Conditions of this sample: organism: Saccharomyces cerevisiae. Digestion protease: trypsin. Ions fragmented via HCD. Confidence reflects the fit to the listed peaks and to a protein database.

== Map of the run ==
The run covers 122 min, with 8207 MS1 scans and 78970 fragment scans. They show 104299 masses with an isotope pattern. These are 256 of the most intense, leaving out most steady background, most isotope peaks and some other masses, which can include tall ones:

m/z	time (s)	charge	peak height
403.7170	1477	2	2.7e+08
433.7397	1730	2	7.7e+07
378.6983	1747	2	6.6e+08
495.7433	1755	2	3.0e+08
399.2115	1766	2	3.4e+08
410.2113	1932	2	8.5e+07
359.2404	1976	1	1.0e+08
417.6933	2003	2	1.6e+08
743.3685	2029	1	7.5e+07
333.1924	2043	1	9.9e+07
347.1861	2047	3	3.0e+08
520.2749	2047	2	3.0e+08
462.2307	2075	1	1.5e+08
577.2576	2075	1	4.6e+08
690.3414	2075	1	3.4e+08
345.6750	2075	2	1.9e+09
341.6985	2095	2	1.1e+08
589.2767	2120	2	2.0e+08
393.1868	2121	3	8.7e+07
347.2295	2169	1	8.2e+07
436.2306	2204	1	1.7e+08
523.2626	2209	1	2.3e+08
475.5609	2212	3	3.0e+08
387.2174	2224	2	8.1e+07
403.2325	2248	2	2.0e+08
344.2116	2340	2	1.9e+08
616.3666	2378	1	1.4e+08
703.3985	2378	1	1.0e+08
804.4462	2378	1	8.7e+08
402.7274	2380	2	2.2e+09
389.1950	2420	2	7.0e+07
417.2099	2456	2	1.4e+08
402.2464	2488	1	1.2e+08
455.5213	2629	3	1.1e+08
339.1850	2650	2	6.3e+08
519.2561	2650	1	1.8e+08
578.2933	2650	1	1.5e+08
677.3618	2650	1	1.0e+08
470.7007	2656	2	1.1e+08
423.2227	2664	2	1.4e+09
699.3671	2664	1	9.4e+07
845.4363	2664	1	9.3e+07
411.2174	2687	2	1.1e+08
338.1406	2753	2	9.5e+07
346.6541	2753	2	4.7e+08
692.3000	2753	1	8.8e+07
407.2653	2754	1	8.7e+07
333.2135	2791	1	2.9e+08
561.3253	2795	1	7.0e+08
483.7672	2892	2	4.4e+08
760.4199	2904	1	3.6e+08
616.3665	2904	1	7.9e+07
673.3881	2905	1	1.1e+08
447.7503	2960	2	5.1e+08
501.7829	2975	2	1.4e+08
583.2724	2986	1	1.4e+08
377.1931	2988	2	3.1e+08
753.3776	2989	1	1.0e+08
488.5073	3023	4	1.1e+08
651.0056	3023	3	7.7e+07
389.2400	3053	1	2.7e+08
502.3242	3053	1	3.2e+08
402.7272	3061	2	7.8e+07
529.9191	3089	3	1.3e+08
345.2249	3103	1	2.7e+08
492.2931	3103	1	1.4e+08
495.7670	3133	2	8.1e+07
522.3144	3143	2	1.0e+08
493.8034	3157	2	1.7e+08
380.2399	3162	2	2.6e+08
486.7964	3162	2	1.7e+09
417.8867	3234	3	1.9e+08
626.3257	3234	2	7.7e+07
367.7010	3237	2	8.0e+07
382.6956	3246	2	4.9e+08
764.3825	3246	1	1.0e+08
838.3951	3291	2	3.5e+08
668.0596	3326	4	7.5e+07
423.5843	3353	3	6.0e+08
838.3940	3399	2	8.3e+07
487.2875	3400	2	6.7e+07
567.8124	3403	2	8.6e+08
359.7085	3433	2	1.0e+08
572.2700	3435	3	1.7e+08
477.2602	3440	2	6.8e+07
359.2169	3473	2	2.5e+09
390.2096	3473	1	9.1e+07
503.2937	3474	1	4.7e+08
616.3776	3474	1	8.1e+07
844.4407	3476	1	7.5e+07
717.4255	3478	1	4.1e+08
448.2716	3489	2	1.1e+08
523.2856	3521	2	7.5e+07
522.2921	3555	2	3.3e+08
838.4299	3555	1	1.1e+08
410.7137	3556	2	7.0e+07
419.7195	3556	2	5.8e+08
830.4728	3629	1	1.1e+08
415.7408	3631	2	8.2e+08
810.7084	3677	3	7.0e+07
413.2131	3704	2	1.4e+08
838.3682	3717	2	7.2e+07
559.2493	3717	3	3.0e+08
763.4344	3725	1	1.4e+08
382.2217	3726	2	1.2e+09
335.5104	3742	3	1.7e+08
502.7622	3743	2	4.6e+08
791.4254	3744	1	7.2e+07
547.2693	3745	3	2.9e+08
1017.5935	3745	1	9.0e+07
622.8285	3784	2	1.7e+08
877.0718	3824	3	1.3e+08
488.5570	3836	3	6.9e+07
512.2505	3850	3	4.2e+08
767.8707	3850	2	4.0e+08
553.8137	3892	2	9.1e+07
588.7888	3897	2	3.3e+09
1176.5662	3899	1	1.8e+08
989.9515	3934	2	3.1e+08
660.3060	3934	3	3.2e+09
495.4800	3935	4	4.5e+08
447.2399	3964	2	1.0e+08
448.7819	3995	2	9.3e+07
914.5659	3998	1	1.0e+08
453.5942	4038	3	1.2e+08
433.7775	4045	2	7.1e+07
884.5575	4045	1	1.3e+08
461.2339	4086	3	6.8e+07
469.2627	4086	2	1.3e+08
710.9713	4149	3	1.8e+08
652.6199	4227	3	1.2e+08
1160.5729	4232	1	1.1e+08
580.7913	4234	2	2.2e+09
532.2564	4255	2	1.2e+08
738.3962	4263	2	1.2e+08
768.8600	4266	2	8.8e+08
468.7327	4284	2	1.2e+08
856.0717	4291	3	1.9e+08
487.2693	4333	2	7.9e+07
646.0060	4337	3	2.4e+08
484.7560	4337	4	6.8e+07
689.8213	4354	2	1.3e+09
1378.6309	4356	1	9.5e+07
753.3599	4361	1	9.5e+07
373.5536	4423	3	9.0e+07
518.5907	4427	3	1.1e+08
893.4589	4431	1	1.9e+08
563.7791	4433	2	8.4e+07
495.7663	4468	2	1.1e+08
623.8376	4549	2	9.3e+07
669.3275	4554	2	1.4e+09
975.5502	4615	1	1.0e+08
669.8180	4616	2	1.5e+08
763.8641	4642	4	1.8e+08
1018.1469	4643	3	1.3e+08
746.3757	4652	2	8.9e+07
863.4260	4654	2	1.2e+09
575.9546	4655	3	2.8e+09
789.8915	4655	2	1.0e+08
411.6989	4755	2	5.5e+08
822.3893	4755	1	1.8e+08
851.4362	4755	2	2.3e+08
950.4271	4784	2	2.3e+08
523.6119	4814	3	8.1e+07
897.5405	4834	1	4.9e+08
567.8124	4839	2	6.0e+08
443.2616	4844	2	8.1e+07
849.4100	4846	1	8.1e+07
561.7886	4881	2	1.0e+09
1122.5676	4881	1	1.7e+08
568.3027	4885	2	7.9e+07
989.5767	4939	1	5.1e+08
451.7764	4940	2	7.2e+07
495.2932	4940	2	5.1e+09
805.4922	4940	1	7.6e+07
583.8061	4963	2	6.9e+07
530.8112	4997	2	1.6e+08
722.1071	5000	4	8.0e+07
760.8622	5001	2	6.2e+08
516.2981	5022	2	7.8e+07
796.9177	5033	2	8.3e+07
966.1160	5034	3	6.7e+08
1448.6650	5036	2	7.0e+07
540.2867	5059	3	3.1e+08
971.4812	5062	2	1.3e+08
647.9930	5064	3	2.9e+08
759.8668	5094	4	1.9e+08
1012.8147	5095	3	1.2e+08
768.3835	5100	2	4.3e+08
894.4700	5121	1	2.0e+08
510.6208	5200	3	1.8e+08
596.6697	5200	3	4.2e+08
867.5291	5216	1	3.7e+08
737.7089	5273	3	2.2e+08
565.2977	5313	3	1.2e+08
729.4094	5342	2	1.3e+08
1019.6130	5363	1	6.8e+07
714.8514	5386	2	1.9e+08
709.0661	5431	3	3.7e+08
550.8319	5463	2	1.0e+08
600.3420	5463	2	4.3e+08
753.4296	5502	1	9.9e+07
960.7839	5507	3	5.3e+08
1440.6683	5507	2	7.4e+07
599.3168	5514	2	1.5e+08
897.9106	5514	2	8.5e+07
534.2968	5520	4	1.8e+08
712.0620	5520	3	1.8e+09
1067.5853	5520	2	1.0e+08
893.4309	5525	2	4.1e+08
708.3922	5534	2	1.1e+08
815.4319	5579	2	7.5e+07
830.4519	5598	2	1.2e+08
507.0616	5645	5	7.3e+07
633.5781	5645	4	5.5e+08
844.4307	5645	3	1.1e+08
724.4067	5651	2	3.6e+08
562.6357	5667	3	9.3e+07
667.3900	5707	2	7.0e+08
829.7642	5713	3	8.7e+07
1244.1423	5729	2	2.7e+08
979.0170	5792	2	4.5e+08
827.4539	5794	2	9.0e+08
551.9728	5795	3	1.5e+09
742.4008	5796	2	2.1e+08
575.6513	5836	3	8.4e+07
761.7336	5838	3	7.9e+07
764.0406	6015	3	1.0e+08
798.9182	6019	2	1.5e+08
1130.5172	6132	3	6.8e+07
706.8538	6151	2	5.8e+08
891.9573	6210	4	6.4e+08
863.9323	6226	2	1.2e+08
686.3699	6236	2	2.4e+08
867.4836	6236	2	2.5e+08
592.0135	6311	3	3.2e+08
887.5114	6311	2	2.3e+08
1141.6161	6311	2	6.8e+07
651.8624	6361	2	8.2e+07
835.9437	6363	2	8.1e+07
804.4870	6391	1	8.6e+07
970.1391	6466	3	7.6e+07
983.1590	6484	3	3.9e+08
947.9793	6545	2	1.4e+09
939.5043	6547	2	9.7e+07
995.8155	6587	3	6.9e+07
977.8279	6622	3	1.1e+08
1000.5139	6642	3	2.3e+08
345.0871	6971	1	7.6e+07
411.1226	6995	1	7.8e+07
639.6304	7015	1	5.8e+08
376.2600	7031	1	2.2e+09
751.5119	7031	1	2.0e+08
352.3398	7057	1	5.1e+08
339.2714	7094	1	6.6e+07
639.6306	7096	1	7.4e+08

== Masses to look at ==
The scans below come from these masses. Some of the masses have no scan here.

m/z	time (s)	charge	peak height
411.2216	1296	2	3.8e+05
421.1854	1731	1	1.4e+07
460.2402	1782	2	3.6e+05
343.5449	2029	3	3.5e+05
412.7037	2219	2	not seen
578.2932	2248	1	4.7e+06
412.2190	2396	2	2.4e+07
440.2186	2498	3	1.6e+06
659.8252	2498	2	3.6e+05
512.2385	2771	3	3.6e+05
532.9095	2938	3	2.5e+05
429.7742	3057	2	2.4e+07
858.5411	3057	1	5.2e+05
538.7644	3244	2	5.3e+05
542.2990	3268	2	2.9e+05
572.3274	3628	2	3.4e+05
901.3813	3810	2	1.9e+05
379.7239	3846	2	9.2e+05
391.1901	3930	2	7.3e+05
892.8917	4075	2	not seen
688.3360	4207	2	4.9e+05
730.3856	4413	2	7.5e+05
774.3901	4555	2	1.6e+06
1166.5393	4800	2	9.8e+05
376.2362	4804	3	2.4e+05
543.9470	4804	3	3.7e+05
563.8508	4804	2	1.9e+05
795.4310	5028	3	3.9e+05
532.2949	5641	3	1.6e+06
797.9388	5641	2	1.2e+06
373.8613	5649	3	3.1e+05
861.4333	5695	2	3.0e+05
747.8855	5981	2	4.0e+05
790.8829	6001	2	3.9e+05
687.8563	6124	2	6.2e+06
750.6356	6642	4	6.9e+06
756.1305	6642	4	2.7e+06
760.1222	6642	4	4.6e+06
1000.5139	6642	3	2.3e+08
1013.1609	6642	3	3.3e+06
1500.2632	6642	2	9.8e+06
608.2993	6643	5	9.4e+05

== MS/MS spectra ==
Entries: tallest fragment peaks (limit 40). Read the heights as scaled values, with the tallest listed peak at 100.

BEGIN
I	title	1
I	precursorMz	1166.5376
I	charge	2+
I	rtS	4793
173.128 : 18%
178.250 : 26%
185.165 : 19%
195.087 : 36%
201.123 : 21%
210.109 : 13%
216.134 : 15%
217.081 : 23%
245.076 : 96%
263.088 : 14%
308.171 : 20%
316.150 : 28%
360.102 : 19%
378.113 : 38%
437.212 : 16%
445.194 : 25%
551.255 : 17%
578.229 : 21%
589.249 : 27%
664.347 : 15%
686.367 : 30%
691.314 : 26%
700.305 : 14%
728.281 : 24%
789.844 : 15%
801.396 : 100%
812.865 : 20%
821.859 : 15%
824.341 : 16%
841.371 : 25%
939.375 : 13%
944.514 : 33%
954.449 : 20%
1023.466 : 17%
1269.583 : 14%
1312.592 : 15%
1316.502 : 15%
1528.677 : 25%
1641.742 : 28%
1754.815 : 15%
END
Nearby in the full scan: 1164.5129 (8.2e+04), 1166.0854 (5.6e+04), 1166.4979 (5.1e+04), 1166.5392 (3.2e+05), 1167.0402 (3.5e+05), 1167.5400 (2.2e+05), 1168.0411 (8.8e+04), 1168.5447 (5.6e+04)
First choice: LVSKEEDPGNENSEIISIDED [90%]
Assigned peaks: 801.396: b7; 245.076: y2-H2O; 378.113: y3; 686.367: b6; 316.150: SID internal; 1641.742: b15; 691.314: y6; 445.194: SIDE internal; 1528.677: b14; 217.081: SE internal; 578.229: y5; 201.123: IS internal; 812.865: b15-NH3²⁺; 185.165: a2; 360.102: y3-H2O; 173.128: IS-CO internal; 216.134: SK internal; 1754.815: b16; 1312.592: b12; 263.088: y2

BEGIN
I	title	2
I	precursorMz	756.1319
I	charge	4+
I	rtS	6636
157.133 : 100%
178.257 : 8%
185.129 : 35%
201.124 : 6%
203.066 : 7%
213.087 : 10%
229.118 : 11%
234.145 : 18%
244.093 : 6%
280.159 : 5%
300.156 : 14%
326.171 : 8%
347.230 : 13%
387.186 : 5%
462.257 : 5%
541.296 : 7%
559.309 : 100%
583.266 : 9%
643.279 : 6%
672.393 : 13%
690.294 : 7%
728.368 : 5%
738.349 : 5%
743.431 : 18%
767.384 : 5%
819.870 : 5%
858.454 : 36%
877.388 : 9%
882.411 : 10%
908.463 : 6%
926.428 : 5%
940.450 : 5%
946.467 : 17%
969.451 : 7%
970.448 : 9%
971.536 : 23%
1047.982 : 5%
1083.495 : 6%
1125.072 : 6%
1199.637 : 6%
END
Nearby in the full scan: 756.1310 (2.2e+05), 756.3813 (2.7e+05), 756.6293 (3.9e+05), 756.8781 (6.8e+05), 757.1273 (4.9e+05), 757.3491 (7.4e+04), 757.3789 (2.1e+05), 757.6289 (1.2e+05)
First choice: AIDSSQTAGYHVDLTIQDLLDAIPDISK with a sodium ion in place of a proton (+21.982 Da) (unlocalised) [40%]
Assigned peaks: 559.309: y5; 157.133: a2; 858.454: y8; 185.129: b2; 971.536: y9; 743.431: y7; 234.145: y2; 946.467: y26³⁺; 300.156: b3; 672.393: y6; 347.230: y3; 229.118: ID internal; 213.087: PD internal; 326.171: IPD internal; 969.451: b18²⁺; 203.066: DS internal; 541.296: y5-H2O; 244.093: QD internal; 201.124: IS internal; 280.159: y5²⁺; 462.257: y4; 387.186: b4

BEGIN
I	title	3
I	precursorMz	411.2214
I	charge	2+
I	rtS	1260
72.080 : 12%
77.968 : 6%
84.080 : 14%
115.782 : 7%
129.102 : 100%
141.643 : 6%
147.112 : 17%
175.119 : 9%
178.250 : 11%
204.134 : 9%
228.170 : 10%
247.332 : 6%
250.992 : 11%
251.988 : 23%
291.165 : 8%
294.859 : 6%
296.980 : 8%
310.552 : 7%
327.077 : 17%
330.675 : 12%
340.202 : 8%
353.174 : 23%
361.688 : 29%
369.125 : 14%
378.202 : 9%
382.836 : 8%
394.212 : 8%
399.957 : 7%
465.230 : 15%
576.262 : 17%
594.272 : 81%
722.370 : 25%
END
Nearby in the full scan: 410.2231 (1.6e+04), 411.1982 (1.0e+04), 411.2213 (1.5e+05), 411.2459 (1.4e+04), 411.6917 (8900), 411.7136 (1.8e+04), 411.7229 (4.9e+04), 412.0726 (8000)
First choice: VKESSSGK [99%]
Assigned peaks: 129.102: y1-H2O; 594.272: y6; 361.688: y7²⁺; 722.370: y7; 353.174: y7-NH3²⁺; 147.112: y1; 576.262: y6-H2O; 465.230: y5; 84.080: imm(K-NH3); 72.080: imm(V); 228.170: b2; 378.202: y4; 204.134: y2; 291.165: y3

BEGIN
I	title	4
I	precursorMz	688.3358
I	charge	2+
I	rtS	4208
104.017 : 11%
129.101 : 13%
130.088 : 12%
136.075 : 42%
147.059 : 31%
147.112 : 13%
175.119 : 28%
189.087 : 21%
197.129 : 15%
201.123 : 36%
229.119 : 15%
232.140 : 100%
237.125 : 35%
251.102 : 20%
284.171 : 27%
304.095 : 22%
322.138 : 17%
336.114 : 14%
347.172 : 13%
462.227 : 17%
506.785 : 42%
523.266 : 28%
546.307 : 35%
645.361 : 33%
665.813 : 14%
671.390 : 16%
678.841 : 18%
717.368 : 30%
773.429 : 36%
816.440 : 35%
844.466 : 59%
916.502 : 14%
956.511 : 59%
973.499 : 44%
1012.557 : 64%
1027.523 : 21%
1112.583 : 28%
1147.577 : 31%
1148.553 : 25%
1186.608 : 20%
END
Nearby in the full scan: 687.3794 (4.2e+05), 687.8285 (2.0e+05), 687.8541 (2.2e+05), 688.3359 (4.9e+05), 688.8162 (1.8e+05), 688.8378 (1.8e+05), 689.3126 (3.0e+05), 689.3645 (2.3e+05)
First choice: DIC[+71.0371]EAQVNSLGR [90%]
Assigned peaks: 232.140: y2; 844.466: y8; 973.499: y9; 773.429: y7; 201.123: a2; 546.307: y5; 645.361: y6; 175.119: y1; 229.119: b2

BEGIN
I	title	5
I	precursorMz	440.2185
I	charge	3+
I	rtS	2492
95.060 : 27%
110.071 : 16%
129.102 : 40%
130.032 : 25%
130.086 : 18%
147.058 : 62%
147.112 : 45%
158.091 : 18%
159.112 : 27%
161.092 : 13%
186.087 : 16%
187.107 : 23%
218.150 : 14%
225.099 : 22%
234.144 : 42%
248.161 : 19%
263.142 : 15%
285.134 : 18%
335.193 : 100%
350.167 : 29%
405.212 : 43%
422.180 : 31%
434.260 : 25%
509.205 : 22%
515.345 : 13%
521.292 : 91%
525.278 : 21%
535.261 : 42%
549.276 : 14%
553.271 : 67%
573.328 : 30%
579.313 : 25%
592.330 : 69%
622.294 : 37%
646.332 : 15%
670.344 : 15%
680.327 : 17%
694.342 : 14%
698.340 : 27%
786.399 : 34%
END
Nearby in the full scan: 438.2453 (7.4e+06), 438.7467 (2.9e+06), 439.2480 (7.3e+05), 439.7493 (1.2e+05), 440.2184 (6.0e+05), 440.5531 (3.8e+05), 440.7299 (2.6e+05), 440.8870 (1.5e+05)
First choice: ISHGSAC[+71.0371]ASVTSK [90%]
Assigned peaks: 335.193: y3; 521.292: y5; 592.330: y6; 553.271: b6; 147.112: y1; 234.144: y2; 535.261: b6-H2O; 129.102: y1-H2O; 159.112: SV-CO internal; 434.260: y4; 187.107: SV internal; 225.099: SH internal; 525.278: a6; 130.086: y1-NH3; 110.071: imm(H)

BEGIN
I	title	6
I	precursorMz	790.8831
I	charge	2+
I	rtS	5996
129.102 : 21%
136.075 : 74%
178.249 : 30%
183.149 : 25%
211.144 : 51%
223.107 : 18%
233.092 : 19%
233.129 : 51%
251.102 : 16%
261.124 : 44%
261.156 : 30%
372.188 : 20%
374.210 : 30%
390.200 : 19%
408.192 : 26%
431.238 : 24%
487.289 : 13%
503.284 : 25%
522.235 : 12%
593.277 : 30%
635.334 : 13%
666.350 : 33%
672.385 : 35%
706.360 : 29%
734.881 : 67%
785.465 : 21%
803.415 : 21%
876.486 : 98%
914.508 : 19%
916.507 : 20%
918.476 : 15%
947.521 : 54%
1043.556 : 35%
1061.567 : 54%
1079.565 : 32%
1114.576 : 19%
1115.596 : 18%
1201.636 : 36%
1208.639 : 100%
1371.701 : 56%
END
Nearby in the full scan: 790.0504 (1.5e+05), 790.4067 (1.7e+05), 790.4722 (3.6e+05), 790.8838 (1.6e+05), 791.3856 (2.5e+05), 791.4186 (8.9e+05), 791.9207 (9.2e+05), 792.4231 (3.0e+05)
First choice: YSESAEELGALFHK [99%]
Assigned peaks: 136.075: imm(Y); 1201.636: y11; 672.385: y6; 1043.556: y9; 431.238: y3; 785.465: y7; 129.102: y1-H2O; 233.092: b2-H2O; 1114.576: y10; 914.508: y8; 223.107: a2; 251.102: b2

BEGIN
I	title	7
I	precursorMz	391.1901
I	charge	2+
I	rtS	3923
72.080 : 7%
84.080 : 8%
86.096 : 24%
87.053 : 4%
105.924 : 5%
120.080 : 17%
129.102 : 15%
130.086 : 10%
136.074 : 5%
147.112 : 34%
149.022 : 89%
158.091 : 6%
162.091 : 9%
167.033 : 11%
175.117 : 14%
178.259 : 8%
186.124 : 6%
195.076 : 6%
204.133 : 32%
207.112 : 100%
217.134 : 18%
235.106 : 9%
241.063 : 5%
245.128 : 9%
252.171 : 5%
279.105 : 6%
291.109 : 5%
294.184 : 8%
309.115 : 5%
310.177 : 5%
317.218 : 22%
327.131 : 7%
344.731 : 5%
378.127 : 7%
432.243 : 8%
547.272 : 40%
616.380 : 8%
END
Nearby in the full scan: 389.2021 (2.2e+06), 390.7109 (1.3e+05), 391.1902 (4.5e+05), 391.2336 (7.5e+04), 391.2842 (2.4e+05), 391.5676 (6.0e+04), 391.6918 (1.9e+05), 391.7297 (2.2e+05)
First choice: SFDDLGK [99%]
Assigned peaks: 207.112: a2; 547.272: y5; 147.112: y1; 204.133: y2; 86.096: imm(L/I); 317.218: y3; 120.080: imm(F); 129.102: y1-H2O; 130.086: y1-NH3; 235.106: b2; 432.243: y4; 84.080: imm(K-NH3); 378.127: FDD internal; 186.124: y2-H2O

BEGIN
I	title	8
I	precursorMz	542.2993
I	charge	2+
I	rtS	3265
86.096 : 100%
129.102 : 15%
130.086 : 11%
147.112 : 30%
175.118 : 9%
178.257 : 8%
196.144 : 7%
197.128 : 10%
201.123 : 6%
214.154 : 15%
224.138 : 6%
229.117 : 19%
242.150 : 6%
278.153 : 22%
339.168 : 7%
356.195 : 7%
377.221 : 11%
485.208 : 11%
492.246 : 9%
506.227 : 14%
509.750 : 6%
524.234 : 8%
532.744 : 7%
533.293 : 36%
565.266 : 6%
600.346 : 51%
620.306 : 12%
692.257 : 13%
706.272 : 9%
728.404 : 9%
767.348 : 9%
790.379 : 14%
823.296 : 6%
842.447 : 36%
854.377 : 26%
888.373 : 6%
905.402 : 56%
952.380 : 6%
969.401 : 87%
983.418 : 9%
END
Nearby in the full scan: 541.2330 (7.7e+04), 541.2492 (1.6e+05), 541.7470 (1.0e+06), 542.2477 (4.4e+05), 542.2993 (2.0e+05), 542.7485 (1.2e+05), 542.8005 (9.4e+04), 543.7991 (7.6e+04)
First choice: QINQPTNIR [99%]
Assigned peaks: 86.096: imm(L/I); 600.346: y5; 842.447: y7; 533.293: p-H2O²⁺; 214.154: a2; 175.118: y1; 728.404: y6; 356.195: b3; 339.168: b3-NH3; 242.150: b2; 224.138: b2-H2O

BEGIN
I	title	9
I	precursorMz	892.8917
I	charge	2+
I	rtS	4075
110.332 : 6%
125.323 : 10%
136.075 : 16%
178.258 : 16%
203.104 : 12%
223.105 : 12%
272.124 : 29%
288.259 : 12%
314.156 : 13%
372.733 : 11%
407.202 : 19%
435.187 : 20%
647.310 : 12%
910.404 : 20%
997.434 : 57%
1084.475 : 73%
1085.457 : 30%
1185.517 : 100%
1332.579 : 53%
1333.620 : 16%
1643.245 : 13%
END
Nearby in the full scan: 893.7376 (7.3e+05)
First choice: TTSYFTSSSSNNTTMR [90%]
Assigned peaks: 1185.517: y11; 1084.475: y10; 997.434: y9; 1332.579: y12; 272.124: b3-H2O; 435.187: b4-H2O; 910.404: y8; 407.202: y3; 136.075: imm(Y); 203.104: b2

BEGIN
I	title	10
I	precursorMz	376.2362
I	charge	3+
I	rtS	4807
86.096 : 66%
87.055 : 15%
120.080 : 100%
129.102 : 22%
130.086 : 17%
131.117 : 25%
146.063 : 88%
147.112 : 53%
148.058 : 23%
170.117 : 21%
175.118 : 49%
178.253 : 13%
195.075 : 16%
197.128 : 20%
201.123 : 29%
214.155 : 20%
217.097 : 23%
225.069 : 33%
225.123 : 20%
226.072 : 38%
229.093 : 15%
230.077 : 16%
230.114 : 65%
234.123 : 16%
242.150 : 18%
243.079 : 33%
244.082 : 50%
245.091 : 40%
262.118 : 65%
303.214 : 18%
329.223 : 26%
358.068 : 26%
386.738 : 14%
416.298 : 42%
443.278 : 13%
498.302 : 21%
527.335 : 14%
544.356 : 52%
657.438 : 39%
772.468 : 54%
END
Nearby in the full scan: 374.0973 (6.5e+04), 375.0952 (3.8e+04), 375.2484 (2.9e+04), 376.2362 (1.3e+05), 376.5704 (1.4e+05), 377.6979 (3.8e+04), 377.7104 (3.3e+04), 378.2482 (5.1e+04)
First choice: LQLDLQLKR [99%]
Assigned peaks: 86.096: imm(L/I); 772.468: y6; 544.356: y4; 175.118: y1; 416.298: y3; 657.438: y5; 329.223: y5²⁺; 498.302: y8-H2O²⁺; 214.155: a2; 225.123: b2-NH3; 242.150: b2; 303.214: y2; 527.335: y4-NH3; 386.738: y6²⁺; 443.278: y7²⁺

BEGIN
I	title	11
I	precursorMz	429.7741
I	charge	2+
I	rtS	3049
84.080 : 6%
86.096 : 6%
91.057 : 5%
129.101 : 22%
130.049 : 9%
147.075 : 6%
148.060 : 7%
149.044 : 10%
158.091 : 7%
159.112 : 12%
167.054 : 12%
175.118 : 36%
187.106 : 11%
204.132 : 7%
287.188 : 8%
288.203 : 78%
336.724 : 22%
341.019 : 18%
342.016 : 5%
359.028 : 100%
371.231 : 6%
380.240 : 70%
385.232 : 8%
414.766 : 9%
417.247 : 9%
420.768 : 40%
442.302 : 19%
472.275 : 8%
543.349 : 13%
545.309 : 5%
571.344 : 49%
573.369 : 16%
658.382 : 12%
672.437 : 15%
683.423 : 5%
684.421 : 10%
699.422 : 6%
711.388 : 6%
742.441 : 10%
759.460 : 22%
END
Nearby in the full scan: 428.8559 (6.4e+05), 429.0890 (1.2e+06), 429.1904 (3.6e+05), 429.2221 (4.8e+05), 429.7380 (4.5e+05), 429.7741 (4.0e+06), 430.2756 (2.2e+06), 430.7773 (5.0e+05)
First choice: VSVLTALR [90%]
Assigned peaks: 288.203: y2; 380.240: y7²⁺; 571.344: b6; 420.768: p-H2O²⁺; 175.118: y1; 336.724: y6²⁺; 759.460: y7; 573.369: y5; 672.437: y6; 543.349: a6; 159.112: a2; 187.106: b2; 742.441: y7-NH3; 684.421: b7; 287.188: y5²⁺; 158.091: y1-NH3; 371.231: y7-H2O²⁺; 86.096: imm(L/I)

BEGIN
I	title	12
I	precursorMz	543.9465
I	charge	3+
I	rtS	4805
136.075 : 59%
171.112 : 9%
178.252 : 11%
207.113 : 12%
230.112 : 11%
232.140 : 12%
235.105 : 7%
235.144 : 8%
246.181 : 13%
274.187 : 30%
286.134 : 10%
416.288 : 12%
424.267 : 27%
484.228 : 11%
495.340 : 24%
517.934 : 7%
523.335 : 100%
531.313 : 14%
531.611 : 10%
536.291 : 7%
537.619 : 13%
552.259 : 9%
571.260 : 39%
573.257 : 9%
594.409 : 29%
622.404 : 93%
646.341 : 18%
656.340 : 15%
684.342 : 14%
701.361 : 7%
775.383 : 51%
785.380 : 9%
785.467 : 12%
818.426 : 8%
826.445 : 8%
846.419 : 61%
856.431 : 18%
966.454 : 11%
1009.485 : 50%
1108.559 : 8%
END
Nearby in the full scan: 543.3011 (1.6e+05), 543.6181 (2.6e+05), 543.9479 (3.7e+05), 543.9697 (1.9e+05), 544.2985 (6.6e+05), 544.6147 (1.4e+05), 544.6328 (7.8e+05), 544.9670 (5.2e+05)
First choice: TQLIAHDSEVFDVR [90%]
Assigned peaks: 274.187: y2; 230.112: b2; 966.454: y8; 552.259: y9²⁺

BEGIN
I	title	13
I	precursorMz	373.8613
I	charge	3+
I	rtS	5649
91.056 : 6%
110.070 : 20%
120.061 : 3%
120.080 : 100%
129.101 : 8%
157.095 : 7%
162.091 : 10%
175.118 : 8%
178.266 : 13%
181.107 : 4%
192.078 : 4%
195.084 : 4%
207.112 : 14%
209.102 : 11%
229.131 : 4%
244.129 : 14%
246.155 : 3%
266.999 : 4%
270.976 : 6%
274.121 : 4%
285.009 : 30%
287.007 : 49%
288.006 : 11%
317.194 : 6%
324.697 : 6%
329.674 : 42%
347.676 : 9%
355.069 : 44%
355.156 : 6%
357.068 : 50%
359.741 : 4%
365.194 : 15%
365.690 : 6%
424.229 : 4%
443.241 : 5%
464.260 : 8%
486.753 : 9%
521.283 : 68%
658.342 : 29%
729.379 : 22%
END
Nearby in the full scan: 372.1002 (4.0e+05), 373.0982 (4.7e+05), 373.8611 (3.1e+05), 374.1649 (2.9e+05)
First choice: FSGVAHGFAAR [99%]
Assigned peaks: 120.080: imm(F); 521.283: y5; 329.674: y6²⁺; 658.342: y6; 729.379: y7; 110.070: imm(H); 365.194: y7²⁺; 207.112: a2; 244.129: SGV internal; 209.102: AH internal; 486.753: y10²⁺; 175.118: y1; 129.101: GV-CO internal; 464.260: y4; 157.095: GV internal; 317.194: y3; 443.241: y9²⁺; 274.121: b3-H2O; 181.107: AH-CO internal; 229.131: y2-NH3; 246.155: y2

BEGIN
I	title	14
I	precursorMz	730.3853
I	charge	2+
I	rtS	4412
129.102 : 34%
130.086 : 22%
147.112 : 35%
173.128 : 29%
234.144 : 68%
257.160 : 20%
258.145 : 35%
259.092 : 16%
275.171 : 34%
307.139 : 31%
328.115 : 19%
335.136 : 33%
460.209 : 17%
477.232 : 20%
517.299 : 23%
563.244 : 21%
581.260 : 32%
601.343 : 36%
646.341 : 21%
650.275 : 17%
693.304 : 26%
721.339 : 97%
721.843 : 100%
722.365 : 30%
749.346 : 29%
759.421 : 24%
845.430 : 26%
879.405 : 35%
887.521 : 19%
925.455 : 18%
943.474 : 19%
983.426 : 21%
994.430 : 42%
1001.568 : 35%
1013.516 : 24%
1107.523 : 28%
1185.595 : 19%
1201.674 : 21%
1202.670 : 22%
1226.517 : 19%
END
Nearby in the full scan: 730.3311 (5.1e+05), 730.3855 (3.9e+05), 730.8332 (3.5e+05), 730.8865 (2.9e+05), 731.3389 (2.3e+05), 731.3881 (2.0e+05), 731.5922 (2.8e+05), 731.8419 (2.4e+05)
First choice: EESLNKLELEQK [99%]
Assigned peaks: 601.343: y10²⁺; 147.112: y1; 1001.568: y8; 258.145: y2-NH3; 275.171: y2; 129.102: y1-H2O; 759.421: y6; 517.299: y4; 130.086: y1-NH3; 1202.670: y10 13C; 646.341: y5; 1201.674: y10; 257.160: y2-H2O; 887.521: y7; 1185.595: b10; 328.115: b3-H2O; 943.474: b8; 925.455: b8-H2O; 259.092: b2

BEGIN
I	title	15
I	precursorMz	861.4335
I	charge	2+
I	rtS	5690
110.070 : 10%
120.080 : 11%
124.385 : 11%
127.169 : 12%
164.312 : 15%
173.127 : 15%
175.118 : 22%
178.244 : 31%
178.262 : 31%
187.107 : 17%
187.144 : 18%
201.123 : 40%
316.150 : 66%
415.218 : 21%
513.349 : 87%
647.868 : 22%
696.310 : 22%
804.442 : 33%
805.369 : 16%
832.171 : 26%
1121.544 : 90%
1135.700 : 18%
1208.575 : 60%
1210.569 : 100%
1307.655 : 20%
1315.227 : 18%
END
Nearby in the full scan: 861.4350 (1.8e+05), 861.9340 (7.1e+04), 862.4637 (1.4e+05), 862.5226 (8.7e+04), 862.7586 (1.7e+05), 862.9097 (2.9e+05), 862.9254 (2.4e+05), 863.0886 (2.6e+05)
First choice: SLDVVSPGSLAEFEGSK [90%]
Assigned peaks: 1121.544: y11; 316.150: b3; 1208.575: y12; 201.123: b2; 415.218: b4; 1307.655: y13; 187.107: VS internal; 173.127: a2; 120.080: imm(F)

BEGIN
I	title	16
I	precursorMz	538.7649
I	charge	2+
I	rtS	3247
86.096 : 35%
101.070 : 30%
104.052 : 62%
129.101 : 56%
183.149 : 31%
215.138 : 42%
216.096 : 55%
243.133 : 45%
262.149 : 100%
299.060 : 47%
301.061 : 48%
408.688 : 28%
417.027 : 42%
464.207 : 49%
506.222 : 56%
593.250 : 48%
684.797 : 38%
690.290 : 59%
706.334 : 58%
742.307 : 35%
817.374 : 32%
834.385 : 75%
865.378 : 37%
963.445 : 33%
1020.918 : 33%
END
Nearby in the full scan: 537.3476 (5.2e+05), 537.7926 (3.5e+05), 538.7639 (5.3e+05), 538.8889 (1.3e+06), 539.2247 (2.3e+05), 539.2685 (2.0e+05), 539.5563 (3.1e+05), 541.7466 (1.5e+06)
First choice: LEQLESDSR [99%]
Assigned peaks: 262.149: y2; 834.385: y7; 706.334: y6; 464.207: y4; 593.250: y5; 243.133: b2; 215.138: a2; 86.096: imm(L/I); 963.445: y8; 817.374: y7-NH3; 101.070: imm(Q)

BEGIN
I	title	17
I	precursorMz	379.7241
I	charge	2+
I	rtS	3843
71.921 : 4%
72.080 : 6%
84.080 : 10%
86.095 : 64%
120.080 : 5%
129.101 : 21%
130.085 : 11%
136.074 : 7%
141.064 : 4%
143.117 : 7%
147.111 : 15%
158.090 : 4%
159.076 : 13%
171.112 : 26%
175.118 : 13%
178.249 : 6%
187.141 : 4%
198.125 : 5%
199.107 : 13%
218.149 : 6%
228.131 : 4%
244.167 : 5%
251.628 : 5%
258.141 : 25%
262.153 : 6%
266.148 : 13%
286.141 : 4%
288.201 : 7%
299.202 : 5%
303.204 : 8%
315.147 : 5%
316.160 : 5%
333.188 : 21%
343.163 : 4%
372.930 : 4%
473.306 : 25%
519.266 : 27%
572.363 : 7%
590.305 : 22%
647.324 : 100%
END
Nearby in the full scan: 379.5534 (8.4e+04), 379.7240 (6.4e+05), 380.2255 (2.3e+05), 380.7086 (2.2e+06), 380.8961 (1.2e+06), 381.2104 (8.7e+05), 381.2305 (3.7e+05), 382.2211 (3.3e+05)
First choice: no reliable match

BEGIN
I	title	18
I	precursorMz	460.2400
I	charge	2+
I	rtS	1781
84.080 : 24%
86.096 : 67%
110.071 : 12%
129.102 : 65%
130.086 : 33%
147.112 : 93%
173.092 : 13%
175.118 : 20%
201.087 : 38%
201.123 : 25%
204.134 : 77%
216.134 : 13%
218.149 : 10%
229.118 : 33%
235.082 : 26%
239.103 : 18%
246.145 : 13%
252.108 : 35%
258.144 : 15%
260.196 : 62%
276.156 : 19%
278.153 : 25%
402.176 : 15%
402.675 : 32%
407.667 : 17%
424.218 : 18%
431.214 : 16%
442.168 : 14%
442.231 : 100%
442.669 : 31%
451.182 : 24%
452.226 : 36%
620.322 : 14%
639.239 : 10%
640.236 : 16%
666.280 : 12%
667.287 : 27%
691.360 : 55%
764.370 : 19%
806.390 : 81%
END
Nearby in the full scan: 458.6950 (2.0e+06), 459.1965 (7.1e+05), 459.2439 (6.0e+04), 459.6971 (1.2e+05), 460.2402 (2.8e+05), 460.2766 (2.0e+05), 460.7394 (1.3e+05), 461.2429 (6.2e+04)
First choice: IDAEESKK [99%]
Assigned peaks: 147.112: y1; 806.390: y7; 86.096: imm(L/I); 129.102: y1-H2O; 691.360: y6; 229.118: b2; 130.086: y1-NH3; 201.123: a2; 84.080: imm(K-NH3); 620.322: y5; 246.145: y4²⁺

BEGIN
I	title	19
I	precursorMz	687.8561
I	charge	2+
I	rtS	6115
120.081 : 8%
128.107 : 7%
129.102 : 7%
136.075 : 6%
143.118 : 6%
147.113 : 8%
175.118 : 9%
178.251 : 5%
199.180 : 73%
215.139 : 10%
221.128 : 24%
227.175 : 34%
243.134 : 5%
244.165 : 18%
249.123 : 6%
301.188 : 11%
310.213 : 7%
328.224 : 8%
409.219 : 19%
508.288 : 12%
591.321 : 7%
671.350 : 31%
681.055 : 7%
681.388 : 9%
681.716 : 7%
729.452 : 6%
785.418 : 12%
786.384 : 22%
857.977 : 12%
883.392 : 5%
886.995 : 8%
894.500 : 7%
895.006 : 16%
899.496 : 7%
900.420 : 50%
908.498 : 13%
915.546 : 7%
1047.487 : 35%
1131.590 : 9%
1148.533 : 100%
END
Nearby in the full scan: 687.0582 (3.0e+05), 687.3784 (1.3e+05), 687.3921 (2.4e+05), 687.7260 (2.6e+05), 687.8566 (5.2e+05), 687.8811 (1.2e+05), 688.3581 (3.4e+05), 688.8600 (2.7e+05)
First choice: LITFNDYVSFR [99%]
Assigned peaks: 1148.533: y9; 199.180: a2; 900.420: y7; 1047.487: y8; 227.175: b2; 671.350: y5; 221.128: TF-CO internal; 786.384: y6; 409.219: y3; 508.288: y4; 215.139: IT internal; 175.118: y1; 328.224: b3; 120.081: imm(F); 310.213: b3-H2O; 136.075: imm(Y); 249.123: TF internal; 883.392: y7-NH3

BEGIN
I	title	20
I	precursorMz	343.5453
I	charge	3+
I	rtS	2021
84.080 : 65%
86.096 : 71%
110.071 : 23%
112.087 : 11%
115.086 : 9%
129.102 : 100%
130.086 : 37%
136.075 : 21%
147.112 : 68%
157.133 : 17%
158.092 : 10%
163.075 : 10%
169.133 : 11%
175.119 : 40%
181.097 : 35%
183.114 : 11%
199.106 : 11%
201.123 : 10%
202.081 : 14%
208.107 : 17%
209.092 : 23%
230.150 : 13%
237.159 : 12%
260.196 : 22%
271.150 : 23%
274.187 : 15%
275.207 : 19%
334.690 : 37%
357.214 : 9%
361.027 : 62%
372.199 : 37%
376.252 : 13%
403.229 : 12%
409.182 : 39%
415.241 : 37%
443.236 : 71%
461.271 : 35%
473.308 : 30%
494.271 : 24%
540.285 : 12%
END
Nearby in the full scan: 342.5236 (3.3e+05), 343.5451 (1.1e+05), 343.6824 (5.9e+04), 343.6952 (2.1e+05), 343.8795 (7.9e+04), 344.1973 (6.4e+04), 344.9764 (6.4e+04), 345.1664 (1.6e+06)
First choice: RNTAIPTKK [99%]
Assigned peaks: 129.102: y1-H2O; 86.096: imm(L/I); 443.236: b4; 147.112: y1; 84.080: imm(K-NH3); 415.241: a4; 130.086: y1-NH3; 372.199: b3; 473.308: y4; 271.150: b2; 275.207: y2; 376.252: y3; 237.159: y4²⁺; 112.087: imm(R-NH3)

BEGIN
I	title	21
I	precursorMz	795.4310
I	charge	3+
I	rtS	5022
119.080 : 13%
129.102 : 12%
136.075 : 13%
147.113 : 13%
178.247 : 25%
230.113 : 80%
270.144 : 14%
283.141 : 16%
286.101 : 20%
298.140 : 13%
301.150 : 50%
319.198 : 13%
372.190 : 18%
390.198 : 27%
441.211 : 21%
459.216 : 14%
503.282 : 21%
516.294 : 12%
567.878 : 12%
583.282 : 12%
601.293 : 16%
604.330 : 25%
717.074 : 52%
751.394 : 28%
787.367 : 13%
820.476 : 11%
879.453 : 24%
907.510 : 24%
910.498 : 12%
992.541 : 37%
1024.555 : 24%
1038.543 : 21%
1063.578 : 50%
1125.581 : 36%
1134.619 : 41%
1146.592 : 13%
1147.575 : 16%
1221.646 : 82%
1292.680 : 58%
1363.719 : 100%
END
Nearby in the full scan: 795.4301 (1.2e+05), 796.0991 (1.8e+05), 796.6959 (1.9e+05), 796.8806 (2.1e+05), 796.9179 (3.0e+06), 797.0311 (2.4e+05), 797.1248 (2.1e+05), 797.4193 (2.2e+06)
First choice: ARVDQLNLNLTDDQIKEVTAK [90%]
Assigned peaks: 1221.646: b11-NH3; 1024.555: b9; 319.198: y3; 1146.592: y10; 147.113: y1; 910.498: b8; 129.102: y1-H2O; 516.294: y9²⁺

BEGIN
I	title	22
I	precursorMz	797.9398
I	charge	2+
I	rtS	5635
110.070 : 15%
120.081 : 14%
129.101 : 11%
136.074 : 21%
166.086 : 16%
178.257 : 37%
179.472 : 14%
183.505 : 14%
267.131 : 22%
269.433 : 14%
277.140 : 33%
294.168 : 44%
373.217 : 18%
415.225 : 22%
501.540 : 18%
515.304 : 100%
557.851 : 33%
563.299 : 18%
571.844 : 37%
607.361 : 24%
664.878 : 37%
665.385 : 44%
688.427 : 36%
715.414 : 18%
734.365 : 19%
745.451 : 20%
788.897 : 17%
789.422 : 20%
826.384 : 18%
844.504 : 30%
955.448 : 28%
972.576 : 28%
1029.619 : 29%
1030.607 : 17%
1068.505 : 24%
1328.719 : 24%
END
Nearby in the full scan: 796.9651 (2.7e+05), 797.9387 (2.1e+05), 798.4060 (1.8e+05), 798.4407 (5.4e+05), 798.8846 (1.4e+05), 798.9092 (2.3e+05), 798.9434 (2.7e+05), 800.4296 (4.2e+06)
First choice: HRPIALGVQGLADTF [99%]
Assigned peaks: 515.304: b10²⁺; 665.385: b13²⁺ 13C; 294.168: b2; 664.878: b13²⁺; 571.844: b11²⁺; 688.427: b6; 277.140: b2-NH3; 844.504: b8; 972.576: b9; 607.361: b12²⁺; 1328.719: b13; 267.131: y2; 745.451: b7; 789.422: p-NH3²⁺; 166.086: y1; 110.070: imm(H); 120.081: imm(F)

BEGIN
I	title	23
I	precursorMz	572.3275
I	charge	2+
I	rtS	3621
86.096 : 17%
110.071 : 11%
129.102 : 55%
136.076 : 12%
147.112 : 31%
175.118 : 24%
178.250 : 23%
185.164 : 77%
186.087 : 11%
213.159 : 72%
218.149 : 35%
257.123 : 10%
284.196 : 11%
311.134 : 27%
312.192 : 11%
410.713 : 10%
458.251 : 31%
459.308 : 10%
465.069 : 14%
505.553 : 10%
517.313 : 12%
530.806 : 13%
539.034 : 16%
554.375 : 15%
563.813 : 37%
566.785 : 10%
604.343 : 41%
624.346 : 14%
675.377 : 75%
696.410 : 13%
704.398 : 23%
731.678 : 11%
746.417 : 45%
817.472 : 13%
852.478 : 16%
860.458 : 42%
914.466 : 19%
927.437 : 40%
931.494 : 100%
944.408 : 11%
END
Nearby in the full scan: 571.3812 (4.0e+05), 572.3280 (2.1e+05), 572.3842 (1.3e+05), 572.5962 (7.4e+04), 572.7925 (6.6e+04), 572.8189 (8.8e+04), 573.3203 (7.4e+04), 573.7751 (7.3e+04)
First choice: VLANAASTQIR [99%]
Assigned peaks: 931.494: y9; 185.164: a2; 675.377: y6; 213.159: b2; 746.417: y7; 860.458: y8; 604.343: y5; 563.813: p-NH3²⁺; 175.118: y1; 914.466: y9-NH3; 86.096: imm(L/I); 517.313: y4; 284.196: b3; 186.087: AN internal; 257.123: ANA internal

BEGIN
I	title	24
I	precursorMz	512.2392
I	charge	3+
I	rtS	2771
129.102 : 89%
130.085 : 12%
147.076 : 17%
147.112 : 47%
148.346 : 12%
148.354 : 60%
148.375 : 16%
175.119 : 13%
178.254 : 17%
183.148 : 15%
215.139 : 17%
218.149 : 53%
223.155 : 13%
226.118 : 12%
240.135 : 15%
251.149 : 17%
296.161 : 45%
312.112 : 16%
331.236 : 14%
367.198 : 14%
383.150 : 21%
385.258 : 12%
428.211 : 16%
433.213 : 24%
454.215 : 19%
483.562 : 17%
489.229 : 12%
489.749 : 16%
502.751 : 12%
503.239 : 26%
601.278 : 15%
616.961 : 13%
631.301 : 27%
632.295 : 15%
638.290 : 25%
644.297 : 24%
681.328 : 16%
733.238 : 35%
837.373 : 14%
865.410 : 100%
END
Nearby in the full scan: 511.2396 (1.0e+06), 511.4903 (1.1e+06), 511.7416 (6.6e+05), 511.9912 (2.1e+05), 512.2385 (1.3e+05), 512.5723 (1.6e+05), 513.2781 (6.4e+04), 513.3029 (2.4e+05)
First choice: SSAC[+71.0371]HIPHQC[+71.0371]GPR [90%]
Assigned peaks: 865.410: y7; 631.301: y5; 503.239: y4; 433.213: y7²⁺; 383.150: AC[+71.0371]H internal; 454.215: y11³⁺; 147.076: a2; 489.749: y8²⁺; 175.119: y1

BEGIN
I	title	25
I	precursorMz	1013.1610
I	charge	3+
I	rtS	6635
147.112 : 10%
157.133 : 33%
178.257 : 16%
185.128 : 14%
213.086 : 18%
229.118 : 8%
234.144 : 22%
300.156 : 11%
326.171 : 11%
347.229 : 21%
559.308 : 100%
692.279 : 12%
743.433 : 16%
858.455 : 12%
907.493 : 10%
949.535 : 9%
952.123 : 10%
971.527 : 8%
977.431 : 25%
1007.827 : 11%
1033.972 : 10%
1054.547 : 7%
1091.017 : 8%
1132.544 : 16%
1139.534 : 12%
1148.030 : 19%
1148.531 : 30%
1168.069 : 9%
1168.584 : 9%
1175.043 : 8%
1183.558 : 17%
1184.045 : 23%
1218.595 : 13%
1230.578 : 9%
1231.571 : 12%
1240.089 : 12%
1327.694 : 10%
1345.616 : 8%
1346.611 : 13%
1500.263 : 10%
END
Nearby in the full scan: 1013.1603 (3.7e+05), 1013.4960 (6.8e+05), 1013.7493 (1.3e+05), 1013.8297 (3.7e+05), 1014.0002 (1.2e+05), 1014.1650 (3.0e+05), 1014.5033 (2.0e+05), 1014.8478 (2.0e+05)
First choice: AIDSSQTAGYHVDLTIQDLLDAIPDISK plus a calcium ion in place of two protons (+37.947 Da), site not determined [90%]
Assigned peaks: 559.308: y5; 157.133: a2; 1148.531: b21²⁺ 13C; 977.431: b18²⁺; 234.144: y2; 347.229: y3; 1148.030: b21²⁺; 213.086: PD internal; 1183.558: b22²⁺; 743.433: y7; 1132.544: y20²⁺; 185.128: b2; 1218.595: y22²⁺; 1231.571: b23-NH3²⁺; 692.279: b13²⁺; 1240.089: b23²⁺; 1139.534: b21-NH3²⁺; 858.455: y8; 300.156: b3; 326.171: IPD internal; 1033.972: b19²⁺; 1327.694: y12; 147.112: y1; 1230.578: b12; 1168.069: y21²⁺; 229.118: ID internal; 971.527: y9; 1175.043: b22-NH3²⁺

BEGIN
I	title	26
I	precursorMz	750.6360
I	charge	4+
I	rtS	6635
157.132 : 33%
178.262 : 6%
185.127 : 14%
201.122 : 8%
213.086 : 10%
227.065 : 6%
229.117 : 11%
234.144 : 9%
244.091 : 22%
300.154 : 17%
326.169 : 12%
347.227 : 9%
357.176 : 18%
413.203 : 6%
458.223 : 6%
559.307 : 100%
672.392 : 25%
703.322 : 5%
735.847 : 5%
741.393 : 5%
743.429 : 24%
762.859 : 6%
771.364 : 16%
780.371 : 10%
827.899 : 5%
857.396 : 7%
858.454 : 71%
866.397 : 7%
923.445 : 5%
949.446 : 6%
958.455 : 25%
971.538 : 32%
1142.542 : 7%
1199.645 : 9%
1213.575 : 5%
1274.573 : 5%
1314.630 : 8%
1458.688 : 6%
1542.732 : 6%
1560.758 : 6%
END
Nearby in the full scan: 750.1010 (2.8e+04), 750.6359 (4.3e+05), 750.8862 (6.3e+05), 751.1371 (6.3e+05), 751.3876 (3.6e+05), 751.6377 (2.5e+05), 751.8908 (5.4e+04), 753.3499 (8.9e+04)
Compared with scan 25, this peptide measures about 37.95 Da lighter. Shared peaks include scan 25's b2, b3, y2, y3, y5, y7, y8 and y9. Shifted by that mass, divided by the ion's charge: that scan's b18²⁺ to 958.455.
First choice: AIDSSQTAGYHVDLTIQDLLDAIPDISK [99%]
Assigned peaks: 559.307: y5; 858.454: y8; 157.132: a2; 971.538: y9; 672.392: y6; 958.455: b18²⁺; 743.429: y7; 244.091: QD internal; 357.176: IQD internal; 300.154: b3; 771.364: b15-H2O²⁺; 185.127: b2; 326.169: IPD internal; 229.117: ID internal; 780.371: b15²⁺; 213.086: PD internal; 347.227: y3; 234.144: y2; 1199.645: y11; 201.122: IS internal; 458.223: TIQD internal; 1458.688: b14; 413.203: PDIS internal; 949.446: b18-H2O²⁺; 703.322: b7; 827.899: b16-H2O²⁺

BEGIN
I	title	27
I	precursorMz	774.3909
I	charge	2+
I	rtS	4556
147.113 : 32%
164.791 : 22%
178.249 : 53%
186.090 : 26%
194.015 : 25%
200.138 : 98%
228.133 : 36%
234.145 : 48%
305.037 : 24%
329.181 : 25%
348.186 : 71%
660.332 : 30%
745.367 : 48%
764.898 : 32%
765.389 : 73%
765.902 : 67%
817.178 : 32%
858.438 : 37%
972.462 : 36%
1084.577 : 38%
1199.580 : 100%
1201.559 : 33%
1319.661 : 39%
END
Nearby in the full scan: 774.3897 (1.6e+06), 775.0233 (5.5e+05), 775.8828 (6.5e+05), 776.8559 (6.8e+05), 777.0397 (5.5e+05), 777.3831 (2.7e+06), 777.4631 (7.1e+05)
First choice: NITDLREEIDNSK as its M+1 isotope [99%]
Assigned peaks: 1199.580: b10; 200.138: a2; 765.389: p-NH3²⁺; 348.186: y3; 234.145: y2; 1319.661: y11; 1084.577: b9; 228.133: b2; 972.462: y8-H2O; 1201.559: y10-NH3; 147.113: y1; 764.898: p-H2O²⁺; 660.332: y11²⁺; 329.181: b3

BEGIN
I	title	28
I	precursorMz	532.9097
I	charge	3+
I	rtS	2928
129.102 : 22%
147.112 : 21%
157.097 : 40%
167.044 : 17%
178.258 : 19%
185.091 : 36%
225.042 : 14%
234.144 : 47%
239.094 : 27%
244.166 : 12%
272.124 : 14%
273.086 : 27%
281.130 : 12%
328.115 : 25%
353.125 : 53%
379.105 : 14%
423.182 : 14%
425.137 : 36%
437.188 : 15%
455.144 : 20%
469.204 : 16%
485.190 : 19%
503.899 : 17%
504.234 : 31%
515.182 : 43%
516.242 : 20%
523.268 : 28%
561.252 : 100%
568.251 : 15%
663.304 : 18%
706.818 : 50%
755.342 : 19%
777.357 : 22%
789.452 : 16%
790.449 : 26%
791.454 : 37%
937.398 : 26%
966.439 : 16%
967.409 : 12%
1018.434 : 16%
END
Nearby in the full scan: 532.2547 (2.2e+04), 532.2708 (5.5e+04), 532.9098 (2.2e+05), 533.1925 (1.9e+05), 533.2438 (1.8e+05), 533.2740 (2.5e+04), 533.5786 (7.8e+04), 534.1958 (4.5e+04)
First choice: SPSVAHN(deam)ENVPDDSK [55%] or SPSVAHNEN(deam)VPDDSK [45%]
Same sequence; the site is what is uncertain.
Assigned peaks for the first candidate: 561.252: y5; 706.818: y13²⁺; 234.144: y2; 157.097: a2; 185.091: b2; 937.398: b9; 328.115: PDD internal; 129.102: y1-H2O; 147.112: y1; 755.342: y14²⁺; 663.304: y12²⁺; 503.899: y14³⁺; 1018.434: y9; 469.204: b9²⁺; 272.124: b3; 281.130: y5²⁺

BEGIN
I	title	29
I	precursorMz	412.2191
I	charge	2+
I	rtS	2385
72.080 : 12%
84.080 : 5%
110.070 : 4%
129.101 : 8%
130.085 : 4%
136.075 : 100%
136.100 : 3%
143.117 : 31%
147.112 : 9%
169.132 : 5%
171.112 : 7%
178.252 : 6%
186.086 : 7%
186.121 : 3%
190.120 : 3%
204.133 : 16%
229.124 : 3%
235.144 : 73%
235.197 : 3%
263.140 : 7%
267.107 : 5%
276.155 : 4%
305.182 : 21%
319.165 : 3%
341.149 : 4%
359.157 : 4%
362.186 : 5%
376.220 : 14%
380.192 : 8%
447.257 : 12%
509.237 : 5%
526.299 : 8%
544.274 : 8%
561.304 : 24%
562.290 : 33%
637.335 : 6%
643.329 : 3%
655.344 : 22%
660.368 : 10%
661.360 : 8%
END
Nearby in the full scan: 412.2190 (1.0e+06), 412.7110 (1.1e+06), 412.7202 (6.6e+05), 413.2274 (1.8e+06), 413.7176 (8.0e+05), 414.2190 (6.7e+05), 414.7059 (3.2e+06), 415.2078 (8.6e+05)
First choice: YVNAATGK [99%]
Assigned peaks: 136.075: imm(Y); 235.144: a2; 561.304: y6; 305.182: y3; 204.133: y2; 376.220: y4; 72.080: imm(V); 447.257: y5; 660.368: y7; 147.112: y1; 129.101: y1-H2O; 544.274: y6-NH3; 186.086: NA internal; 263.140: b2; 84.080: imm(K-NH3); 130.085: y1-NH3

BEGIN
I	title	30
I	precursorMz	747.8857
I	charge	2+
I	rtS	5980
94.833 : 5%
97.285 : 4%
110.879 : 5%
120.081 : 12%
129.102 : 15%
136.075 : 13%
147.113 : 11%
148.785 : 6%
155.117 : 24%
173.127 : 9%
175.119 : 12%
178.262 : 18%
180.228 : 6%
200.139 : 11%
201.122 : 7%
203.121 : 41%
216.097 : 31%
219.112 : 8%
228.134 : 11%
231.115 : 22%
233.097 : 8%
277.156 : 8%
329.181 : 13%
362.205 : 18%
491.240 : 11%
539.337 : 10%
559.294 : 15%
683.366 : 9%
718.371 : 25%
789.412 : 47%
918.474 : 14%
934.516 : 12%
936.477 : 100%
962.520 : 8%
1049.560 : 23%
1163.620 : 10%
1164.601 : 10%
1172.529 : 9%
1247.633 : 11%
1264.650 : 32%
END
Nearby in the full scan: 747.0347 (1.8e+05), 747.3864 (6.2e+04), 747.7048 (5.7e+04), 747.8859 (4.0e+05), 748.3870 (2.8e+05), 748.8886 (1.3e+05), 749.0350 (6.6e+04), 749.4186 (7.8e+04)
First choice: VMTNIFANLENTK [99%]
Assigned peaks: 936.477: y8; 789.412: y7; 203.121: a2; 1264.650: y11; 216.097: TN internal; 718.371: y6; 1049.560: y9; 231.115: b2; 362.205: y3; 129.102: y1-H2O; 559.294: b5; 918.474: y8-H2O; 329.181: TNI internal; 120.081: imm(F); 1247.633: b11; 147.113: y1; 491.240: y4; 200.139: NI-CO internal; 228.134: NI internal; 1163.620: y10; 233.097: MT internal; 219.112: FA internal

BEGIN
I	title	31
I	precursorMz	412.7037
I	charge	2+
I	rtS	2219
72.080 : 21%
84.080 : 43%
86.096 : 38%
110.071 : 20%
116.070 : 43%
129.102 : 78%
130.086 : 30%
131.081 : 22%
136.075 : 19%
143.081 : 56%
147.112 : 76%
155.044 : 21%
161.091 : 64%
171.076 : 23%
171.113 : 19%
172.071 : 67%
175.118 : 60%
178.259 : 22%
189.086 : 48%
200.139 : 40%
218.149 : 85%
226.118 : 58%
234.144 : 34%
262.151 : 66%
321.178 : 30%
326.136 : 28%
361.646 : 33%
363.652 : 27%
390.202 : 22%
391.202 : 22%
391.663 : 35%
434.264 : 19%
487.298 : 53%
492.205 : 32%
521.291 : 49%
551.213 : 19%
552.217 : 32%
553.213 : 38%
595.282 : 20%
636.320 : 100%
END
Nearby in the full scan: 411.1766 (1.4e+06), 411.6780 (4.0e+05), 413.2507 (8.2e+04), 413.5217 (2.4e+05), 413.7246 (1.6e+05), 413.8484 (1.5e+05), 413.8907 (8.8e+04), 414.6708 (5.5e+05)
First choice: STDSLSSK [99%]
Assigned peaks: 636.320: y6; 129.102: y1-H2O; 147.112: y1; 161.091: a2; 521.291: y5; 189.086: b2; 84.080: imm(K-NH3); 86.096: imm(L/I); 234.144: y2; 130.086: y1-NH3; 321.178: y3; 171.076: b2-H2O

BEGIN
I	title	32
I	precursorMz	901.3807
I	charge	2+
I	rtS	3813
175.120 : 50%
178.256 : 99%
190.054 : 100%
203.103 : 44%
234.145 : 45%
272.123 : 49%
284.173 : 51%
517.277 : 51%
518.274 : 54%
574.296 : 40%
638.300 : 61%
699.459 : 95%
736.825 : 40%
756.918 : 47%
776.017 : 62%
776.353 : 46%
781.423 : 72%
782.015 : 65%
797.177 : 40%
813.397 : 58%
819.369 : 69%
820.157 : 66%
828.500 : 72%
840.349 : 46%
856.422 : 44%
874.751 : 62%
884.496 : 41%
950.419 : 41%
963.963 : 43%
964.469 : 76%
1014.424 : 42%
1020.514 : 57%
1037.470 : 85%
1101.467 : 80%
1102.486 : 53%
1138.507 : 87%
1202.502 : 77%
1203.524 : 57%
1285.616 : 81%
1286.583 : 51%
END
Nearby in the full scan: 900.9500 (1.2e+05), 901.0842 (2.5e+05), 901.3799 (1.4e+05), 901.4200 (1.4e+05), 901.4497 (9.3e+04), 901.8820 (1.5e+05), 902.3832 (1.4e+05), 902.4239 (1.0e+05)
Against scan 9, the neutral mass is about 16.98 Da heavier. Shared peaks include scan 9's b2. Shifted by that mass: that scan's y9 to 1014.424, y10 to 1101.467, y11 to 1202.502.
First choice: TTSYFTSSSSN(deam)NTTM(ox)R [80%] or TTSYFTSSSSNN(deam)TTM(ox)R [5%]
Same sequence; the site is what is uncertain.
Assigned peaks for the first candidate: 1138.507: y11-CH4SO; 1101.467: y10; 1202.502: y11; 638.300: y5; 175.120: y1; 272.123: b3-H2O; 840.349: y7; 776.353: y7-CH4SO; 203.103: b2; 1014.424: y9; 950.419: y9-CH4SO; 574.296: y5-CH4SO

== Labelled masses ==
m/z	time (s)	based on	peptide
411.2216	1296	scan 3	VKESSSGK
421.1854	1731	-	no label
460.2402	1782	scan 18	IDAEESKK
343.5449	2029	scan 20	RNTAIPTKK
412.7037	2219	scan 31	STDSLSSK
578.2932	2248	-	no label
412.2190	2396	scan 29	YVNAATGK
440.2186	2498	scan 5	ISHGSAC[+71.0371]ASVTSK
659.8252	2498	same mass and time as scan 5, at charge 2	ISHGSAC[+71.0371]ASVTSK
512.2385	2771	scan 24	SSAC[+71.0371]HIPHQC[+71.0371]GPR
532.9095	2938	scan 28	SPSVAHN(deam)ENVPDDSK (site uncertain)
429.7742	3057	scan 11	VSVLTALR
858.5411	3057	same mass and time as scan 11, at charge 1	VSVLTALR
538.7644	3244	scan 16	LEQLESDSR
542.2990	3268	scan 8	QINQPTNIR
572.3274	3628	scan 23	VLANAASTQIR
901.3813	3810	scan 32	TTSYFTSSSSN(deam)NTTM(ox)R (site uncertain)
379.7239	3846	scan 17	no label
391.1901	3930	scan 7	SFDDLGK
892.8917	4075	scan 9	TTSYFTSSSSNNTTMR
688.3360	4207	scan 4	DIC[+71.0371]EAQVNSLGR
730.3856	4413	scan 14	EESLNKLELEQK
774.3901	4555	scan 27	NITDLREEIDNSK as its M+1 isotope
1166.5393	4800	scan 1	LVSKEEDPGNENSEIISIDED
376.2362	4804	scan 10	LQLDLQLKR
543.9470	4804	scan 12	TQLIAHDSEVFDVR
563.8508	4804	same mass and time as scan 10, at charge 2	LQLDLQLKR
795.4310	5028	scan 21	ARVDQLNLNLTDDQIKEVTAK
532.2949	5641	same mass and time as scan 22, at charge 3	HRPIALGVQGLADTF
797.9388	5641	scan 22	HRPIALGVQGLADTF
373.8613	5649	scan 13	FSGVAHGFAAR
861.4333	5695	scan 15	SLDVVSPGSLAEFEGSK
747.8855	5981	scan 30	VMTNIFANLENTK
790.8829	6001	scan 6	YSESAEELGALFHK
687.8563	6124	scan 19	LITFNDYVSFR
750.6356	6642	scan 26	AIDSSQTAGYHVDLTIQDLLDAIPDISK
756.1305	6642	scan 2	AIDSSQTAGYHVDLTIQDLLDAIPDISK with a sodium ion in place of a proton (+21.982 Da); the site is not settled (only a guess)
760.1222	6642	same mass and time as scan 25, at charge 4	AIDSSQTAGYHVDLTIQDLLDAIPDISK with a calcium ion in place of two protons (+37.947 Da) (unlocalised)
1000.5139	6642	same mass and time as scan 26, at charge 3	AIDSSQTAGYHVDLTIQDLLDAIPDISK
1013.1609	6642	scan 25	AIDSSQTAGYHVDLTIQDLLDAIPDISK with a calcium ion in place of two protons (+37.947 Da); the site is not settled
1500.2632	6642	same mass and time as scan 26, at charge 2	AIDSSQTAGYHVDLTIQDLLDAIPDISK
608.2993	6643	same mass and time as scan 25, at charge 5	AIDSSQTAGYHVDLTIQDLLDAIPDISK with a calcium ion in place of two protons (+37.947 Da) (unlocalised)